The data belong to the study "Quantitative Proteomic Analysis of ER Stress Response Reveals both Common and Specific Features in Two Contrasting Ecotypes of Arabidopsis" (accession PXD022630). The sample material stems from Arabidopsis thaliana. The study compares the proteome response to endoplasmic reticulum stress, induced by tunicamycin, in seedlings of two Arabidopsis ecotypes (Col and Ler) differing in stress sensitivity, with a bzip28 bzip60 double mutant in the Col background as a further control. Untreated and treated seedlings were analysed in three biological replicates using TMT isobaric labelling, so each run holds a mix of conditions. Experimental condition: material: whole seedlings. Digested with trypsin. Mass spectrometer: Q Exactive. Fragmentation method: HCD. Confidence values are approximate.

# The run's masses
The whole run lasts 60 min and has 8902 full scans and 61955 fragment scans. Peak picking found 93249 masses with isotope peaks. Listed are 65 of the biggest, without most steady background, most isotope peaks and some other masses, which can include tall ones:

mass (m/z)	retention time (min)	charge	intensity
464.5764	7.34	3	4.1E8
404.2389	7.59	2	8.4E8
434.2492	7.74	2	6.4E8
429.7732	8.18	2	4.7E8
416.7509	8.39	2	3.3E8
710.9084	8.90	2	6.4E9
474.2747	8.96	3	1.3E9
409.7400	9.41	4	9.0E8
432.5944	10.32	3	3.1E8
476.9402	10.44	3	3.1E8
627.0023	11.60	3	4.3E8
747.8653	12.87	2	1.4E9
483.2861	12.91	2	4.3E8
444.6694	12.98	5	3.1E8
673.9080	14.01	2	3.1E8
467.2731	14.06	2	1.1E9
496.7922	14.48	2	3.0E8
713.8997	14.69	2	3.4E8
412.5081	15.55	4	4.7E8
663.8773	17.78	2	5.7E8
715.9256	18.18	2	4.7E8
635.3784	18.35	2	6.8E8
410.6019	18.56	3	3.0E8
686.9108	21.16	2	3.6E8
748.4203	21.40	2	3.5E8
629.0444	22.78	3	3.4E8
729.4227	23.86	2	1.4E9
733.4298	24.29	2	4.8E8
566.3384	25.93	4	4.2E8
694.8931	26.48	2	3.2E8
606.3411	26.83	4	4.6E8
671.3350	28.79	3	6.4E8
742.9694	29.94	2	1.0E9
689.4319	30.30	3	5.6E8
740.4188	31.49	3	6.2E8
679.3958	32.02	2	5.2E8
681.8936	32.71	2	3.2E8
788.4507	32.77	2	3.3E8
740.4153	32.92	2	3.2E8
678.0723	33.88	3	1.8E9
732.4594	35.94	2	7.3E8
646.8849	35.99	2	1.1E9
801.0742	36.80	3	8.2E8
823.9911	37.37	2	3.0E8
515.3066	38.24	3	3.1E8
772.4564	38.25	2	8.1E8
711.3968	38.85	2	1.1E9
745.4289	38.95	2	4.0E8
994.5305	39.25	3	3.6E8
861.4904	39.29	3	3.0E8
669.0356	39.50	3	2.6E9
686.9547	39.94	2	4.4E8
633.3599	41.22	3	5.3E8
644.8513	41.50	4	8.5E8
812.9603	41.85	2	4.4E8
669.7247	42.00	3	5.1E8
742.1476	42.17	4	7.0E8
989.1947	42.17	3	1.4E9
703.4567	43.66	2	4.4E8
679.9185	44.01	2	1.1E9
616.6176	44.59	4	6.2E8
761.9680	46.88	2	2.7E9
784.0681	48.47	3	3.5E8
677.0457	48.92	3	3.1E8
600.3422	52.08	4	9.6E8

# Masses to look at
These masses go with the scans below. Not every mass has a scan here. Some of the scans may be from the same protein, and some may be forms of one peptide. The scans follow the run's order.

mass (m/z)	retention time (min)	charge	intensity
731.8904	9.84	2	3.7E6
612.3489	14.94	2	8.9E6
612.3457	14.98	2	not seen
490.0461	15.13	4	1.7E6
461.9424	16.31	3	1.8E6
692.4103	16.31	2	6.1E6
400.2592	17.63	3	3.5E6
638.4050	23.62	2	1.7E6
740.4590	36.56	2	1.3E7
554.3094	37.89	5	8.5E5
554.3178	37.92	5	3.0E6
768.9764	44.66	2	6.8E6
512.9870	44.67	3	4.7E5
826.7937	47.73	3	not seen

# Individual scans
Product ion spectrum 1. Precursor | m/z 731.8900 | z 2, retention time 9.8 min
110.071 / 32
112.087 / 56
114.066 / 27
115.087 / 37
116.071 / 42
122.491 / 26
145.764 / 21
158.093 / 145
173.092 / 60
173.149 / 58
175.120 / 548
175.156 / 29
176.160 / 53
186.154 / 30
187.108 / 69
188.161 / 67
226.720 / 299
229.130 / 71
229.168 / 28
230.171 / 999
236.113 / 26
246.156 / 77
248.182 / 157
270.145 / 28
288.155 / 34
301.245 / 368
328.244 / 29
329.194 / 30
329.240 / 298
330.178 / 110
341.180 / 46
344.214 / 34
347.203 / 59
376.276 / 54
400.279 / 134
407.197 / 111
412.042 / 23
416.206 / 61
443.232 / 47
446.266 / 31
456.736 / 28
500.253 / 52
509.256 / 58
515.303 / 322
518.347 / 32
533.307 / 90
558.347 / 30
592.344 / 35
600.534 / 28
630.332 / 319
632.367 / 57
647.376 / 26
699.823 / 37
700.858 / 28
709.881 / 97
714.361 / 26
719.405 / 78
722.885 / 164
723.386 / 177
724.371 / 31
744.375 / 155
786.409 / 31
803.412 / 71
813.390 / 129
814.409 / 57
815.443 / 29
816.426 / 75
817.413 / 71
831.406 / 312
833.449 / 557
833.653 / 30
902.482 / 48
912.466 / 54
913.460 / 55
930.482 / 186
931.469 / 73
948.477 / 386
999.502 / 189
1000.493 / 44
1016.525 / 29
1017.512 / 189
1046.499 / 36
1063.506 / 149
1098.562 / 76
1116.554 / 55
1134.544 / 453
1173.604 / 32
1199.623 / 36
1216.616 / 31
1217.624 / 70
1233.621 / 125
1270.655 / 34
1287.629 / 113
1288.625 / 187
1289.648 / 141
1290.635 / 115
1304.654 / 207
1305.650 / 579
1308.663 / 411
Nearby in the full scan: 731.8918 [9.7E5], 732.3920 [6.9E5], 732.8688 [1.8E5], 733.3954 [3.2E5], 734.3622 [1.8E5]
Peptide matches:
1) [TMT6plex]-VADDNSVSVTAR [good, 90%]
Fragment assignments: 175.12 is y1+ | 246.16 is y2+ | 347.20 is y3+ | 446.27 is y4+ | 533.31 is y5+ | 632.37 is y6+ | 719.41 is y7+ | 833.45 is y8+ | 948.48 is y9+ | 1063.51 is y10+ | 1134.54 is y11+ | 329.24 is b1+ | 400.28 is b2+ | 515.30 is b3+ | 630.33 is b4+ | 744.38 is b5+ | 831.41 is b6+ | 930.48 is b7+ | 1017.51 is b8+ | 1217.62 is b10+ | 158.09 is y1-NH3+ | 229.13 is y2-NH3+ | 329.19 is y3-H2O+ | 330.18 is y3-NH3+ | 815.44 is y8-H2O+ | 816.43 is y8-NH3+ | 813.39 is b6-H2O+ | 912.47 is b7-H2O+ | 913.46 is b7-NH3+ | 999.50 is b8-H2O+ | 1000.49 is b8-NH3+ | 1098.56 is b9-H2O+ | 1199.62 is b10-H2O+ | 1270.66 is b11-H2O+ | 301.25 is a1+ | 803.41 is a6+ | 902.48 is a7+ | 722.89 is precursor-H2O++ | 723.39 is precursor-NH3++ | 173.09 is int. TA | 187.11 is int. SV | 270.15 is int. SVT-H2O | 288.16 is int. SVT | 112.09 is immonium R-NH3 | 230.17 is cleaved tag

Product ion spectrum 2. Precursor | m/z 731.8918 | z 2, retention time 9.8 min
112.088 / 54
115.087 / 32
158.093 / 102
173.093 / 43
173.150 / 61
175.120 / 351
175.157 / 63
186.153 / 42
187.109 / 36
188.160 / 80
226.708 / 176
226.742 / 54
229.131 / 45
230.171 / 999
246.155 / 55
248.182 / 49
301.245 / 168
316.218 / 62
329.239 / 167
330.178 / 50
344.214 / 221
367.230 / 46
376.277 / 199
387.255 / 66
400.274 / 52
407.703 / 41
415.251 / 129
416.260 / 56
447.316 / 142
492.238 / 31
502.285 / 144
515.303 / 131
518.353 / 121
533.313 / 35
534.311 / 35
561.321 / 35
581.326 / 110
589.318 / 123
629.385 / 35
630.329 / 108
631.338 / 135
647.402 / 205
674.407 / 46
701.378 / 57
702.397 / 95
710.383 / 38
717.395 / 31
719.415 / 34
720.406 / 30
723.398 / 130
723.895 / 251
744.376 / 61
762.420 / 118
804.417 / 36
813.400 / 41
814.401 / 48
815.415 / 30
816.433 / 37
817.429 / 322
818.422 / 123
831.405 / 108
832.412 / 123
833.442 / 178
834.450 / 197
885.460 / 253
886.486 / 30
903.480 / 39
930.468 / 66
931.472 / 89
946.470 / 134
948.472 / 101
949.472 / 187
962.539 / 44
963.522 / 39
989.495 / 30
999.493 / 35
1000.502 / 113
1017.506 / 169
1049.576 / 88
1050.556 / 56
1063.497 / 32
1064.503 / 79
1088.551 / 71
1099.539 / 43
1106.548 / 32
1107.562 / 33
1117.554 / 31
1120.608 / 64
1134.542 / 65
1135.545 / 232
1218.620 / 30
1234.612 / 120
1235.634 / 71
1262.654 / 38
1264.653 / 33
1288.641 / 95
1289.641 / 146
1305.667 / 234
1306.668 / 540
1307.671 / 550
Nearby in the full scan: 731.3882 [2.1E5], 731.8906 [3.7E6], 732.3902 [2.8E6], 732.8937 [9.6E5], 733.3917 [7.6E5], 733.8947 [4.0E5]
The same precursor as scan 1 and at about the same time. The peaks in common include that scan's y1+, y2+, y5+, y7+, y8+, y9+, y10+ and y11+.
Peptide matches:
1) [TMT6plex]-VADDNSVSVTAR [firm, 99%]
Fragment assignments: 175.12 is y1+ | 246.16 is y2+ | 533.31 is y5+ | 719.42 is y7+ | 833.44 is y8+ | 948.47 is y9+ | 1063.50 is y10+ | 1134.54 is y11+ | 329.24 is b1+ | 400.27 is b2+ | 515.30 is b3+ | 630.33 is b4+ | 744.38 is b5+ | 831.41 is b6+ | 930.47 is b7+ | 1017.51 is b8+ | 1288.64 is b11+ | 158.09 is y1-NH3+ | 229.13 is y2-NH3+ | 330.18 is y3-NH3+ | 701.38 is y7-H2O+ | 816.43 is y8-NH3+ | 813.40 is b6-H2O+ | 999.49 is b8-H2O+ | 1000.50 is b8-NH3+ | 1099.54 is b9-NH3+ | 301.25 is a1+ | 112.09 is immonium R-NH3 | 230.17 is cleaved tag | 1289.64 is b11+ iso1
Apparently also in the isolation window: [TMT6plex]-NASSIDEAAK[TMT6plex]/2 at m/z 732.41, with 376.28 is y1+ | 415.25 is b2+ | 447.32 is y2+ | 502.29 is b3+ | 518.35 is y3+ | 589.32 is b4+ | 647.40 is y4+ | 702.40 is b5+ | 762.42 is y5+ | 817.43 is b6+ | 946.47 is b7+ | 962.54 is y7+ | 1049.58 is y8+ | 1088.55 is b9+ | 1120.61 is y9+

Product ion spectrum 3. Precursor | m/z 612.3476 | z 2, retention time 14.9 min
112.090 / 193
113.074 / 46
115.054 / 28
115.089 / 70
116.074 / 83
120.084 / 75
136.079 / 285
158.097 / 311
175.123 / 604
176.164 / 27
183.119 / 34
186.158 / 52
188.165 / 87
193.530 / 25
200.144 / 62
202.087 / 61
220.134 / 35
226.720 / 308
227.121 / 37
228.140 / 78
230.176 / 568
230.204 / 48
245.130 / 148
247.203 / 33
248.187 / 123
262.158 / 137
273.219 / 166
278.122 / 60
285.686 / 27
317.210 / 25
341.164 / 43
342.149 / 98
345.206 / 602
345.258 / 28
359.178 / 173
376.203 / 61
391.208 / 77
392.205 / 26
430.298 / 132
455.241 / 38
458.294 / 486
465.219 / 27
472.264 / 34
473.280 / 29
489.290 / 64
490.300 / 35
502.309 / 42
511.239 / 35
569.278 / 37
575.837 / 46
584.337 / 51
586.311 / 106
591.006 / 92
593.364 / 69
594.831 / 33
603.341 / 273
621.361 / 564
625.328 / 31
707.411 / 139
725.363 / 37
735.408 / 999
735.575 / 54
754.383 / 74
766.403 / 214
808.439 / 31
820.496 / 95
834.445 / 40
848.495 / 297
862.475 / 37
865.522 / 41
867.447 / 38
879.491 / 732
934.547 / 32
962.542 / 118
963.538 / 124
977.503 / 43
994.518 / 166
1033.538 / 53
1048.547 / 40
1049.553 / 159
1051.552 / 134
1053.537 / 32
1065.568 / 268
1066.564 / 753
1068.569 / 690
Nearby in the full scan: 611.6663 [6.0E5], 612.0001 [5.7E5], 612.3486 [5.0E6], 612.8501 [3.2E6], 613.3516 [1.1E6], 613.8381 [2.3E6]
Peptide matches:
1) [TMT6plex]-DLYNLNSR [firm, 99%]
Fragment assignments: 175.12 is y1+ | 262.16 is y2+ | 376.20 is y3+ | 489.29 is y4+ | 603.34 is y5+ | 766.40 is y6+ | 879.49 is y7+ | 345.21 is b1+ | 458.29 is b2+ | 621.36 is b3+ | 735.41 is b4+ | 848.50 is b5+ | 962.54 is b6+ | 158.10 is y1-NH3+ | 245.13 is y2-NH3+ | 359.18 is y3-NH3+ | 472.26 is y4-NH3+ | 586.31 is y5-NH3+ | 862.48 is y7-NH3+ | 317.21 is a1+ | 430.30 is a2+ | 593.36 is a3+ | 707.41 is a4+ | 820.50 is a5+ | 934.55 is a6+ | 200.14 is int. NL-CO | 202.09 is int. NS | 228.14 is int. NL | 278.12 is int. YN | 391.21 is int. LYN | 112.09 is immonium R-NH3 | 136.08 is immonium Y | 230.18 is cleaved tag | 392.21 is int. LYN iso1 | 490.30 is y4+ iso1 | 963.54 is b6+ iso1

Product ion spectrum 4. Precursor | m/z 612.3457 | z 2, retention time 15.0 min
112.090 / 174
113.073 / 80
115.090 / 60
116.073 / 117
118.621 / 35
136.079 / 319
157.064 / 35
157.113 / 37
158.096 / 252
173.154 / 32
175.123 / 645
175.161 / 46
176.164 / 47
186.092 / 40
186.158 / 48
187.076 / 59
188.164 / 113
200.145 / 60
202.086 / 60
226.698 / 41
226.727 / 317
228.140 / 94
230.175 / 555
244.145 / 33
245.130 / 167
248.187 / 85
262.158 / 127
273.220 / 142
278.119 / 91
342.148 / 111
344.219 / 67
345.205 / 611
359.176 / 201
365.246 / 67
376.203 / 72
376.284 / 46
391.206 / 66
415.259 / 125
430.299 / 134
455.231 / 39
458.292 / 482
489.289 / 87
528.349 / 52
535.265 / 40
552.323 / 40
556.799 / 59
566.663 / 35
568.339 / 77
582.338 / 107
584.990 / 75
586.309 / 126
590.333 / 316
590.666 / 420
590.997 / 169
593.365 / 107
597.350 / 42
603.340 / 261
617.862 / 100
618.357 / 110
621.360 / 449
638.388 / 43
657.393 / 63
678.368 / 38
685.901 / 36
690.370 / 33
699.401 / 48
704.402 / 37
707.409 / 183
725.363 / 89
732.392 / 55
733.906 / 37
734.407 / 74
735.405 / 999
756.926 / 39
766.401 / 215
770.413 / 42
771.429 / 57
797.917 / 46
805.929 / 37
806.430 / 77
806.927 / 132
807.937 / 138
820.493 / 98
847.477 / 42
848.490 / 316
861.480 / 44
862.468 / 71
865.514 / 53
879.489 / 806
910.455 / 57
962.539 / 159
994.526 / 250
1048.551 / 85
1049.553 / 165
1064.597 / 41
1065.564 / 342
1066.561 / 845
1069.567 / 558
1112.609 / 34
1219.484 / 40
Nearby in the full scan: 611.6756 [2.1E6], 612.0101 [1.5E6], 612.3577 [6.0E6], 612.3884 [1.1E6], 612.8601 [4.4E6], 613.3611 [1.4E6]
The same precursor as scan 3 and at about the same time. Shared peaks include that scan's b6+, y1+, y2+, y3+, y4+, y5+, y6+ and y7+.
Peptide matches:
1) [TMT6plex]-DLYNLNSR [firm, 99%]
Fragment assignments: 175.12 is y1+ | 262.16 is y2+ | 376.20 is y3+ | 489.29 is y4+ | 603.34 is y5+ | 766.40 is y6+ | 879.49 is y7+ | 345.21 is b1+ | 458.29 is b2+ | 621.36 is b3+ | 735.41 is b4+ | 848.49 is b5+ | 962.54 is b6+ | 157.11 is y1-H2O+ | 158.10 is y1-NH3+ | 244.15 is y2-H2O+ | 245.13 is y2-NH3+ | 359.18 is y3-NH3+ | 586.31 is y5-NH3+ | 861.48 is y7-H2O+ | 862.47 is y7-NH3+ | 430.30 is a2+ | 593.37 is a3+ | 707.41 is a4+ | 820.49 is a5+ | 200.15 is int. NL-CO | 202.09 is int. NS | 228.14 is int. NL | 278.12 is int. YN | 391.21 is int. LYN | 112.09 is immonium R-NH3 | 136.08 is immonium Y | 230.18 is cleaved tag

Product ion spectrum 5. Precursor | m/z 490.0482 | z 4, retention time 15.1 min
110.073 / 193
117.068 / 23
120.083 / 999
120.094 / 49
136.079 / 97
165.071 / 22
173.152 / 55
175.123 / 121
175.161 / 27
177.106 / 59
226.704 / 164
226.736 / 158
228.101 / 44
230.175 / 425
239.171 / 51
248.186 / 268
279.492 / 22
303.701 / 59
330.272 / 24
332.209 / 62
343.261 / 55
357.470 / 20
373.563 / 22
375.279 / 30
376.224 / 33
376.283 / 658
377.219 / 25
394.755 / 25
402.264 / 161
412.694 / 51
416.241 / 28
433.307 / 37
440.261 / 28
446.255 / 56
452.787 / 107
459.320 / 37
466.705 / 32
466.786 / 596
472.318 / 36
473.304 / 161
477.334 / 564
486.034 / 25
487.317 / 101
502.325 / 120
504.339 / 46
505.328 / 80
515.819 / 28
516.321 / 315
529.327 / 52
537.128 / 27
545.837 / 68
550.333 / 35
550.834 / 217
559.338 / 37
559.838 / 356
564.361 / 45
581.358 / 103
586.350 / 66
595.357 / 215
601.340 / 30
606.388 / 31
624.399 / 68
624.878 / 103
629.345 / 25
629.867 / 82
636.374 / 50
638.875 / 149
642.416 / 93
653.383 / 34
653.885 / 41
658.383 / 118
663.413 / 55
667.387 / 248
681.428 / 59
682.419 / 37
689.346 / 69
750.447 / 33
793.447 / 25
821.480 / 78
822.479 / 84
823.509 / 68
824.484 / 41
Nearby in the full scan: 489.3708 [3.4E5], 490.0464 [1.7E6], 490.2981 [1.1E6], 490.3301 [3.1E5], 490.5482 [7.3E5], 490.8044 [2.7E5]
Peptide matches:
1) [TMT6plex]-TDK[TMT6plex]EVSASGFTK[TMT6plex] [firm, 99%]
Fragment assignments: 376.28 is y1+ | 477.33 is y2+ | 239.17 is y2++ | 624.40 is y3+ | 681.43 is y4+ | 446.26 is b2+ | 402.26 is b3++ | 466.79 is b4++ | 516.32 is b5++ | 559.84 is b6++ | 595.36 is b7++ | 638.88 is b8++ | 667.39 is b9++ | 459.32 is y2-H2O+ | 606.39 is y3-H2O+ | 303.70 is y3-H2O++ | 663.41 is y4-H2O+ | 332.21 is y4-H2O++ | 750.45 is y5-H2O+ | 376.22 is y5-NH3++ | 822.48 is y6-NH3+ | 550.83 is b6-H2O++ | 586.35 is b7-H2O++ | 629.87 is b8-H2O++ | 658.38 is b9-H2O++ | 473.30 is int. DK[TMT6plex] | 487.32 is int. K[TMT6plex]E | 120.08 is immonium F | 230.18 is cleaved tag | 682.42 is y4+ iso1

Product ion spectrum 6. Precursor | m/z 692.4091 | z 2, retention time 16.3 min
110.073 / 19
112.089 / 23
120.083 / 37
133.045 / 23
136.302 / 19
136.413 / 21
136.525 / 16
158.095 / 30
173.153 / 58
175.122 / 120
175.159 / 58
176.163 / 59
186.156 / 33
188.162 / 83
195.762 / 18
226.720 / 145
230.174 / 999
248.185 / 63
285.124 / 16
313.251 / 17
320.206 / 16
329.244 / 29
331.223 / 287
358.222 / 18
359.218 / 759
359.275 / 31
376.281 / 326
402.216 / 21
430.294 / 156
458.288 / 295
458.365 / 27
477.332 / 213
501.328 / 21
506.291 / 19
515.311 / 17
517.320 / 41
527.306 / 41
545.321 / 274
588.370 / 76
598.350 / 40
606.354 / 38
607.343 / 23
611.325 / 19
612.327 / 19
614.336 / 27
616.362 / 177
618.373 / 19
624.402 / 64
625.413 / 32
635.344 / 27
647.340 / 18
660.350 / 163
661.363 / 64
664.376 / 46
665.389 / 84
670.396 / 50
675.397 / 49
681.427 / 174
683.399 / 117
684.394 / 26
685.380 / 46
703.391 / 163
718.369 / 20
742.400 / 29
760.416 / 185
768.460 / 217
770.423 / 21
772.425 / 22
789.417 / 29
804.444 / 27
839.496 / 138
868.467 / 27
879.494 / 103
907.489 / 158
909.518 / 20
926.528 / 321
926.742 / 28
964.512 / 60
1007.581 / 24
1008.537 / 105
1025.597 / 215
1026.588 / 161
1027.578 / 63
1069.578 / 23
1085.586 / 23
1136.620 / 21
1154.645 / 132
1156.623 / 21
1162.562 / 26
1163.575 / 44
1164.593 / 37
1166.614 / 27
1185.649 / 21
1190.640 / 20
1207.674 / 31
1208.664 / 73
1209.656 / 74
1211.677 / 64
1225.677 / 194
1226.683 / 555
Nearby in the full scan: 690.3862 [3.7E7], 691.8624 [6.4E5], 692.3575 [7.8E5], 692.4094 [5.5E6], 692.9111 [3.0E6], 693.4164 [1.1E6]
Against scan 5, this peptide measures about 573.36 Da lighter. The peaks in common include that scan's y1+, y2+, y3+ and y4+.
Peptide matches:
1) [TMT6plex]-EVSASGFTK[TMT6plex] [firm, 99%]
Fragment assignments: 376.28 is y1+ | 477.33 is y2+ | 624.40 is y3+ | 681.43 is y4+ | 768.46 is y5+ | 839.50 is y6+ | 926.53 is y7+ | 1025.60 is y8+ | 359.22 is b1+ | 458.29 is b2+ | 545.32 is b3+ | 616.36 is b4+ | 703.39 is b5+ | 760.42 is b6+ | 907.49 is b7+ | 1008.54 is b8+ | 1007.58 is y8-H2O+ | 527.31 is b3-H2O+ | 598.35 is b4-H2O+ | 685.38 is b5-H2O+ | 742.40 is b6-H2O+ | 331.22 is a1+ | 430.29 is a2+ | 588.37 is a4+ | 675.40 is a5+ | 879.49 is a7+ | 683.40 is precursor-H2O++ | 120.08 is immonium F | 230.17 is cleaved tag | 625.41 is y3+ iso1 | 1026.59 is y8+ iso1 | 1027.58 is y8+ iso2

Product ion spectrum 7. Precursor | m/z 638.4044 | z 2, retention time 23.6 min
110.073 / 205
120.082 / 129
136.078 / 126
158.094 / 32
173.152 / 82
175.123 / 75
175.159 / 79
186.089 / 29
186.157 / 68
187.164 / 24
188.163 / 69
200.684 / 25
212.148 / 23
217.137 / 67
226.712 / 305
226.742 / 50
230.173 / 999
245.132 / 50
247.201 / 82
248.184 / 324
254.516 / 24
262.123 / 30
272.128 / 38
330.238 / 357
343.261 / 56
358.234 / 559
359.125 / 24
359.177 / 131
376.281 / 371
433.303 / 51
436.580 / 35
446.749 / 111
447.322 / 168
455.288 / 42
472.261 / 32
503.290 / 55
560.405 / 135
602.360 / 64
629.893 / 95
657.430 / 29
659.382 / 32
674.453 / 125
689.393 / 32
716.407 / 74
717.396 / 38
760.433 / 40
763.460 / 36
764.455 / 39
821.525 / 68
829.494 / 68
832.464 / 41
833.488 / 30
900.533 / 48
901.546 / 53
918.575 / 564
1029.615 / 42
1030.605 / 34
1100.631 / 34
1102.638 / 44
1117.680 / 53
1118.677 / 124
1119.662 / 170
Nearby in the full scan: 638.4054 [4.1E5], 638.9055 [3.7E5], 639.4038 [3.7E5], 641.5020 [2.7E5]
Peptide matches:
1) [TMT6plex]-QPFNLAK[TMT6plex] [good, 90%]
Fragment assignments: 376.28 is y1+ | 447.32 is y2+ | 560.41 is y3+ | 674.45 is y4+ | 821.53 is y5+ | 918.58 is y6+ | 358.23 is b1+ | 455.29 is b2+ | 602.36 is b3+ | 716.41 is b4+ | 829.49 is b5+ | 900.53 is b6+ | 657.43 is y4-NH3+ | 901.55 is y6-NH3+ | 330.24 is a1+ | 629.89 is precursor-NH3++ | 217.14 is int. PF-CO | 245.13 is int. PF | 262.12 is int. FN | 359.18 is int. PFN | 472.26 is int. PFNL | 120.08 is immonium F | 230.17 is cleaved tag

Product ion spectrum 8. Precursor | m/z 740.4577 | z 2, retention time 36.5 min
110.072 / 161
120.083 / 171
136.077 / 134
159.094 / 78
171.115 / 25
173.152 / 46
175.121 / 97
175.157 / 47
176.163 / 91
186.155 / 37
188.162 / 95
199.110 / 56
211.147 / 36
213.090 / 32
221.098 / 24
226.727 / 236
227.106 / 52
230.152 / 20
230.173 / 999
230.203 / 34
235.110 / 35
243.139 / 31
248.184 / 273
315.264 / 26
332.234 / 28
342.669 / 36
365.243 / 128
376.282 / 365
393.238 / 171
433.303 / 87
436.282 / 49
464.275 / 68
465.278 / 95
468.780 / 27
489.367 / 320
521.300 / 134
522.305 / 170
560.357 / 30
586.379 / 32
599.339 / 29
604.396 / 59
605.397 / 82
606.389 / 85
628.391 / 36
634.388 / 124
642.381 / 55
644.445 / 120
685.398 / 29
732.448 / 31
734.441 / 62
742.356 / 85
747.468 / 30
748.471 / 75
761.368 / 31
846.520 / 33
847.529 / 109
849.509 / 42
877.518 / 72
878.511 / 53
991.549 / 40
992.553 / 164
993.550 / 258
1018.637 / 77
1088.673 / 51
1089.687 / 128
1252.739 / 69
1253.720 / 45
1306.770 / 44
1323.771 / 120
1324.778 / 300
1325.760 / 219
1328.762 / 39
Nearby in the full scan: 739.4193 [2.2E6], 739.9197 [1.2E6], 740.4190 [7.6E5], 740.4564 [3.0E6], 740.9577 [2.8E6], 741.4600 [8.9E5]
Peptide matches:
1) [TMT6plex]-YAGILEDLK[TMT6plex] [firm, 99%]
Fragment assignments: 376.28 is y1+ | 489.37 is y2+ | 604.40 is y3+ | 846.52 is y5+ | 393.24 is b1+ | 464.28 is b2+ | 521.30 is b3+ | 634.39 is b4+ | 747.47 is b5+ | 991.55 is b7+ | 586.38 is y3-H2O+ | 365.24 is a1+ | 436.28 is a2+ | 606.39 is a4+ | 136.08 is immonium Y | 230.17 is cleaved tag

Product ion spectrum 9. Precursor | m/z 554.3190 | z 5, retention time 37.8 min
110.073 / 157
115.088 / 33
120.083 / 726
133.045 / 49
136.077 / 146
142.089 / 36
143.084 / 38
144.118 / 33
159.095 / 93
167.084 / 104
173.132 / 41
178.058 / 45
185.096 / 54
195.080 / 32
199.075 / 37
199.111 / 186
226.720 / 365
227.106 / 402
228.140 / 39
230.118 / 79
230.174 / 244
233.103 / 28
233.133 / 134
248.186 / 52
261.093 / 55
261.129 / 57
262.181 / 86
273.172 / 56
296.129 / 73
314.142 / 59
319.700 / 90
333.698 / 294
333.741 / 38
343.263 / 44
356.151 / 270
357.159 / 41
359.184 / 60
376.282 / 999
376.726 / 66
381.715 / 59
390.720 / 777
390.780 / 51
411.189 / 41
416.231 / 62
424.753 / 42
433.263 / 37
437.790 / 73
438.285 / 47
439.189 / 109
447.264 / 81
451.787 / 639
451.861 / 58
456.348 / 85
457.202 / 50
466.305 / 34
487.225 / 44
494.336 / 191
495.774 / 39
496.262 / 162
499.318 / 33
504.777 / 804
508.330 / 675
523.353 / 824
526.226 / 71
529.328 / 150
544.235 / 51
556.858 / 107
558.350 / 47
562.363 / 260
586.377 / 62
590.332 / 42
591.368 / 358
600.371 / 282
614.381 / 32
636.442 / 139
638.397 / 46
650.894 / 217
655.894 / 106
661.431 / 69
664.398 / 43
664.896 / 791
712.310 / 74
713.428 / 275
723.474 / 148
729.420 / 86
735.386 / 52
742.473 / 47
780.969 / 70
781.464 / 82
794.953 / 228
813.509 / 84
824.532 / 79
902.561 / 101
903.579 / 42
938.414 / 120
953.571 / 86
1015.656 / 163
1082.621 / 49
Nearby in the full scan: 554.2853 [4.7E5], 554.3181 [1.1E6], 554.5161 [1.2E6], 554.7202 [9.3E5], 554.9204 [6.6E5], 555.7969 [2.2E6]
Peptide matches:
1) [TMT6plex]-K[TMT6plex]WEIPSEPYPEETSLFK[TMT6plex] [firm, 99%]
Fragment assignments: 376.28 is y1+ | 523.35 is y2+ | 262.18 is y2++ | 636.44 is y3+ | 723.47 is y4+ | 824.53 is y5+ | 953.57 is y6+ | 1082.62 is y7+ | 590.33 is y8++ | 902.56 is b3+ | 451.79 is b3++ | 1015.66 is b4+ | 508.33 is b4++ | 556.86 is b5++ | 600.37 is b6++ | 664.90 is b7++ | 713.43 is b8++ | 794.95 is b9++ | 499.32 is b4-H2O++ | 591.37 is b6-H2O++ | 655.89 is b7-H2O++ | 167.08 is int. PS-H2O | 185.10 is int. PS | 199.11 is int. EP-CO | 227.11 is int. EP | 233.13 is int. PY-CO | 261.13 is int. PY | 296.13 is int. PSE-H2O | 314.14 is int. PSE | 356.15 is int. PEE | 411.19 is int. PSEP | 457.20 is int. PEET | 487.23 is int. EPYP | 544.24 is int. PEETS | 120.08 is immonium F | 136.08 is immonium Y | 159.10 is immonium W | 230.17 is cleaved tag | 357.16 is int. PEE iso1 | 903.58 is b3+ iso1

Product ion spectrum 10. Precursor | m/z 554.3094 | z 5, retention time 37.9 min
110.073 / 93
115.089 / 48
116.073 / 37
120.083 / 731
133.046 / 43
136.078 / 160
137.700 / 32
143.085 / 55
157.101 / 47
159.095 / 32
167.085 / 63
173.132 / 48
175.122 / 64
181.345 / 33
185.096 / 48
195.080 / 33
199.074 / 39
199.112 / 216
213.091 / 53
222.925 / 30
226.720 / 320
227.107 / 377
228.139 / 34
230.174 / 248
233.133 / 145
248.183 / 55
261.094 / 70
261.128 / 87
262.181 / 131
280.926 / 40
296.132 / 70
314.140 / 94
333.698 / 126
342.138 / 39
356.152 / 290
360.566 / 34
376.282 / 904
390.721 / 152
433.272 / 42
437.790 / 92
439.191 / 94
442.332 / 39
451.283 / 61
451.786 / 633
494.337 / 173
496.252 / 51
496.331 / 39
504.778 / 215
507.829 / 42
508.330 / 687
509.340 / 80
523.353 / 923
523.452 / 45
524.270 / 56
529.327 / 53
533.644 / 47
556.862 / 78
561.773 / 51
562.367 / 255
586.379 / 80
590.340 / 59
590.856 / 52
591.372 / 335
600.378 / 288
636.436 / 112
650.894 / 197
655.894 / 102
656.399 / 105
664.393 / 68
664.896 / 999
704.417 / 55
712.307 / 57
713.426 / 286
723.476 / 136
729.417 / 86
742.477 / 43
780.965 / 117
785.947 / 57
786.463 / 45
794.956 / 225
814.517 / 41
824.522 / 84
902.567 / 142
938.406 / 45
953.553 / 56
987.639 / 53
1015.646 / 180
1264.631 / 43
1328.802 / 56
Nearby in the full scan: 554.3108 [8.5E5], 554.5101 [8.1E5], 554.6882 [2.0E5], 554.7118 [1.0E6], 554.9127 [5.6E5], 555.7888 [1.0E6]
The same precursor as scan 9 and at about the same time. Shared peaks include that scan's y1+, y2+, y2++, y3+, y4+, y5+, y6+ and y8++.
Peptide matches:
1) [TMT6plex]-K[TMT6plex]WEIPSEPYPEETSLFK[TMT6plex] [good, 90%]
Fragment assignments: 376.28 is y1+ | 523.35 is y2+ | 262.18 is y2++ | 636.44 is y3+ | 723.48 is y4+ | 824.52 is y5+ | 953.55 is y6+ | 590.34 is y8++ | 902.57 is b3+ | 451.79 is b3++ | 1015.65 is b4+ | 508.33 is b4++ | 556.86 is b5++ | 600.38 is b6++ | 1328.80 is b7+ | 664.90 is b7++ | 713.43 is b8++ | 794.96 is b9++ | 591.37 is b6-H2O++ | 655.89 is b7-H2O++ | 704.42 is b8-H2O++ | 785.95 is b9-H2O++ | 157.10 is int. PS-CO | 167.09 is int. PS-H2O | 185.10 is int. PS | 199.11 is int. EP-CO | 227.11 is int. EP | 233.13 is int. PY-CO | 261.13 is int. PY | 296.13 is int. PSE-H2O | 314.14 is int. PSE | 356.15 is int. PEE | 120.08 is immonium F | 136.08 is immonium Y | 159.10 is immonium W | 230.17 is cleaved tag | 656.40 is b7-H2O++ iso1

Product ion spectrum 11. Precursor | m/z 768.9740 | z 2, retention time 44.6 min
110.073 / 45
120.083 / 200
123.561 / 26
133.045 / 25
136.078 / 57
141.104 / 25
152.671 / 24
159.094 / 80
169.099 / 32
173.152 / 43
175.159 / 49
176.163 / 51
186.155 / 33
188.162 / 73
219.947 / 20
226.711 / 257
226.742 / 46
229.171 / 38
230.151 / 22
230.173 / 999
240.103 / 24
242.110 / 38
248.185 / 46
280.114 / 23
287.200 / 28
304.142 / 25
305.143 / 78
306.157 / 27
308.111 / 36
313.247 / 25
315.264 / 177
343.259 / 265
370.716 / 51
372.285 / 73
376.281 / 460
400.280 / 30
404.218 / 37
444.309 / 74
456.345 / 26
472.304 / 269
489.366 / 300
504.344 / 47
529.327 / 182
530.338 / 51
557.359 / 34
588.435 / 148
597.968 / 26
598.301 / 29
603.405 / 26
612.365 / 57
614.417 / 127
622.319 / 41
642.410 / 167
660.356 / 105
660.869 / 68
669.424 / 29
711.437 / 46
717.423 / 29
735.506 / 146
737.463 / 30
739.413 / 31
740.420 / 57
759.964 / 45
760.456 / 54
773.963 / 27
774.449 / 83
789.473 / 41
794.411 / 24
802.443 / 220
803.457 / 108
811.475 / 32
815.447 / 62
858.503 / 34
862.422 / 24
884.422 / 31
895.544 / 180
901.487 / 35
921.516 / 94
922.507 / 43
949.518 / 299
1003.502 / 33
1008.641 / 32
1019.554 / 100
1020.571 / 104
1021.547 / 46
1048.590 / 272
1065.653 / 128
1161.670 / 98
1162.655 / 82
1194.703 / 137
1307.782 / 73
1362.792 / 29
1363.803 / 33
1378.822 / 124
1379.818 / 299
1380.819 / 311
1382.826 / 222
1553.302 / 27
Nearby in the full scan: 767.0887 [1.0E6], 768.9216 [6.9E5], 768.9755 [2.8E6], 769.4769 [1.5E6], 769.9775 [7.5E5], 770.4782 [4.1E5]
Peptide matches:
1) [TMT6plex]-LEGLC[Carbamidomethyl]FVLK[TMT6plex] [firm, 99%]
Fragment assignments: 376.28 is y1+ | 489.37 is y2+ | 588.44 is y3+ | 735.51 is y4+ | 895.54 is y5+ | 1008.64 is y6+ | 1065.65 is y7+ | 1194.70 is y8+ | 343.26 is b1+ | 472.30 is b2+ | 529.33 is b3+ | 642.41 is b4+ | 802.44 is b5+ | 949.52 is b6+ | 1048.59 is b7+ | 1161.67 is b8+ | 315.26 is a1+ | 444.31 is a2+ | 614.42 is a4+ | 774.45 is a5+ | 921.52 is a6+ | 759.96 is precursor-H2O++ | 760.46 is precursor-NH3++ | 280.11 is int. C[Carbamidomethyl]F-CO | 308.11 is int. C[Carbamidomethyl]F | 120.08 is immonium F | 133.05 is immonium C(cam) | 230.17 is cleaved tag | 530.34 is b3+ iso1 | 803.46 is b5+ iso1 | 922.51 is a6+ iso1 | 1162.66 is b8+ iso1

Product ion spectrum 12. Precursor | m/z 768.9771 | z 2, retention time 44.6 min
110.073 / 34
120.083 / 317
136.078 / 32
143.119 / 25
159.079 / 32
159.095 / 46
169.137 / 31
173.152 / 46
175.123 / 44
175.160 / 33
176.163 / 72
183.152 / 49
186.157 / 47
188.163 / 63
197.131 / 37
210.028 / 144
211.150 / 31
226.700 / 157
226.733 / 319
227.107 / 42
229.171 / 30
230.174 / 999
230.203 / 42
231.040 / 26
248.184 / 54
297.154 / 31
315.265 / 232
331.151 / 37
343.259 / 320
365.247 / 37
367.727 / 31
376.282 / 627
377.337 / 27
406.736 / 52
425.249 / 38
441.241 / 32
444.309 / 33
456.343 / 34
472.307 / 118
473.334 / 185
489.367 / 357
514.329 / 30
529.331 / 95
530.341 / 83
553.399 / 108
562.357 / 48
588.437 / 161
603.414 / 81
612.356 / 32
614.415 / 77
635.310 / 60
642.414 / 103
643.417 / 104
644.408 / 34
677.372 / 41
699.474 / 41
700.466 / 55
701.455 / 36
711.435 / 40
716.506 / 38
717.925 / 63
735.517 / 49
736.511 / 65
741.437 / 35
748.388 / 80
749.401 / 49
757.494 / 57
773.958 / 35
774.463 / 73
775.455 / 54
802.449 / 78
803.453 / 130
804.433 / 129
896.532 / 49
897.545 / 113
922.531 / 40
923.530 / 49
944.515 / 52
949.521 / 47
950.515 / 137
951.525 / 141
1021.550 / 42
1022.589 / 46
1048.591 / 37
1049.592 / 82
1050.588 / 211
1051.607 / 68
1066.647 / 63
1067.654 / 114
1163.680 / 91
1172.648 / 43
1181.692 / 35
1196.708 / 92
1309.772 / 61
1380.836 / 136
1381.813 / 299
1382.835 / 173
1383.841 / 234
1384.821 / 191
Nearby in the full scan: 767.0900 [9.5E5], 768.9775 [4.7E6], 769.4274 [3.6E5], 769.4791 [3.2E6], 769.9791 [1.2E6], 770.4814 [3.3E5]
The same precursor as scan 11 and at about the same time. Shared peaks include that scan's b4+, b5+, b6+, b7+, y1+, y2+, y3+ and y4+.
Peptide matches:
1) [TMT6plex]-LEGLC[Carbamidomethyl]FVLK[TMT6plex] [firm, 99%]
Fragment assignments: 376.28 is y1+ | 489.37 is y2+ | 588.44 is y3+ | 735.52 is y4+ | 343.26 is b1+ | 472.31 is b2+ | 529.33 is b3+ | 642.41 is b4+ | 802.45 is b5+ | 949.52 is b6+ | 1048.59 is b7+ | 315.27 is a1+ | 444.31 is a2+ | 614.42 is a4+ | 774.46 is a5+ | 331.15 is int. GLC[Carbamidomethyl] | 120.08 is immonium F | 230.17 is cleaved tag | 775.46 is a5+ iso1

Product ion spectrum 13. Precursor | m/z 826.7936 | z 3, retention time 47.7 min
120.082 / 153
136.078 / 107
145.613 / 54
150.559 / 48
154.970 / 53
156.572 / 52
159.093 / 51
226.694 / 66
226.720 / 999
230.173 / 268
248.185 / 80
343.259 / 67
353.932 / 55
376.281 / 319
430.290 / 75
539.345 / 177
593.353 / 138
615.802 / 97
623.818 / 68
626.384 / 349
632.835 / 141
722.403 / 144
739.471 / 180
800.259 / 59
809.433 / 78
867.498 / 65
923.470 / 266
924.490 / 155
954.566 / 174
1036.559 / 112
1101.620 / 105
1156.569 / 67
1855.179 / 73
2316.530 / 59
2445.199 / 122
Peptide matches:
1) [TMT6plex]-SLYESNLNNLFSQLSYK[TMT6plex] [firm, 99%]
Fragment assignments: 376.28 is y1+ | 539.35 is y2+ | 626.38 is y3+ | 739.47 is y4+ | 867.50 is y5+ | 954.57 is y6+ | 1101.62 is y7+ | 430.29 is b2+ | 593.35 is b3+ | 722.40 is b4+ | 809.43 is b5+ | 923.47 is b6+ | 1036.56 is b7+ | 120.08 is immonium F | 136.08 is immonium Y | 230.17 is cleaved tag

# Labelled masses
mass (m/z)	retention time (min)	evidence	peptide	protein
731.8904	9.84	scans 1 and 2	[TMT6plex]-VADDNSVSVTAR	AMY3
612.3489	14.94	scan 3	[TMT6plex]-DLYNLNSR	AMY3
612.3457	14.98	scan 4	[TMT6plex]-DLYNLNSR	AMY3
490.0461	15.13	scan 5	[TMT6plex]-TDK[TMT6plex]EVSASGFTK[TMT6plex]	AMY3
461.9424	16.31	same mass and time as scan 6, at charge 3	[TMT6plex]-EVSASGFTK[TMT6plex]	AMY3
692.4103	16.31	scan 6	[TMT6plex]-EVSASGFTK[TMT6plex]	AMY3
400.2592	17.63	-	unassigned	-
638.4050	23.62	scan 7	[TMT6plex]-QPFNLAK[TMT6plex]	-
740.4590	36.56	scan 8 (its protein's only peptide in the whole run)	[TMT6plex]-YAGILEDLK[TMT6plex]	Damage-control phosphatase ARMT1-like metal-binding domain-containing protein (A0A178VRR7) (rests on one peptide)
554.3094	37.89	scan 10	[TMT6plex]-K[TMT6plex]WEIPSEPYPEETSLFK[TMT6plex]	AMY3
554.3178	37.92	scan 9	[TMT6plex]-K[TMT6plex]WEIPSEPYPEETSLFK[TMT6plex]	AMY3
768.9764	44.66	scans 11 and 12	[TMT6plex]-LEGLC[Carbamidomethyl]FVLK[TMT6plex]	AMY3
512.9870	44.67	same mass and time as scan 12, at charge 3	[TMT6plex]-LEGLC[Carbamidomethyl]FVLK[TMT6plex]	AMY3
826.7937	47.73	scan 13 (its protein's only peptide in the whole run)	[TMT6plex]-SLYESNLNNLFSQLSYK[TMT6plex]	CRRSP38 (rests on one peptide)

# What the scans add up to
- Scans 1, 2, 3, 4, 5, 6, 9, 10, 11 and 12: 6 peptides of Alpha-amylase 3, chloroplastic (AMY3, Q94A41). These scans cover residues 272-283, 316-332, 359-367, 407-418 and 549-556 of its 887 residues.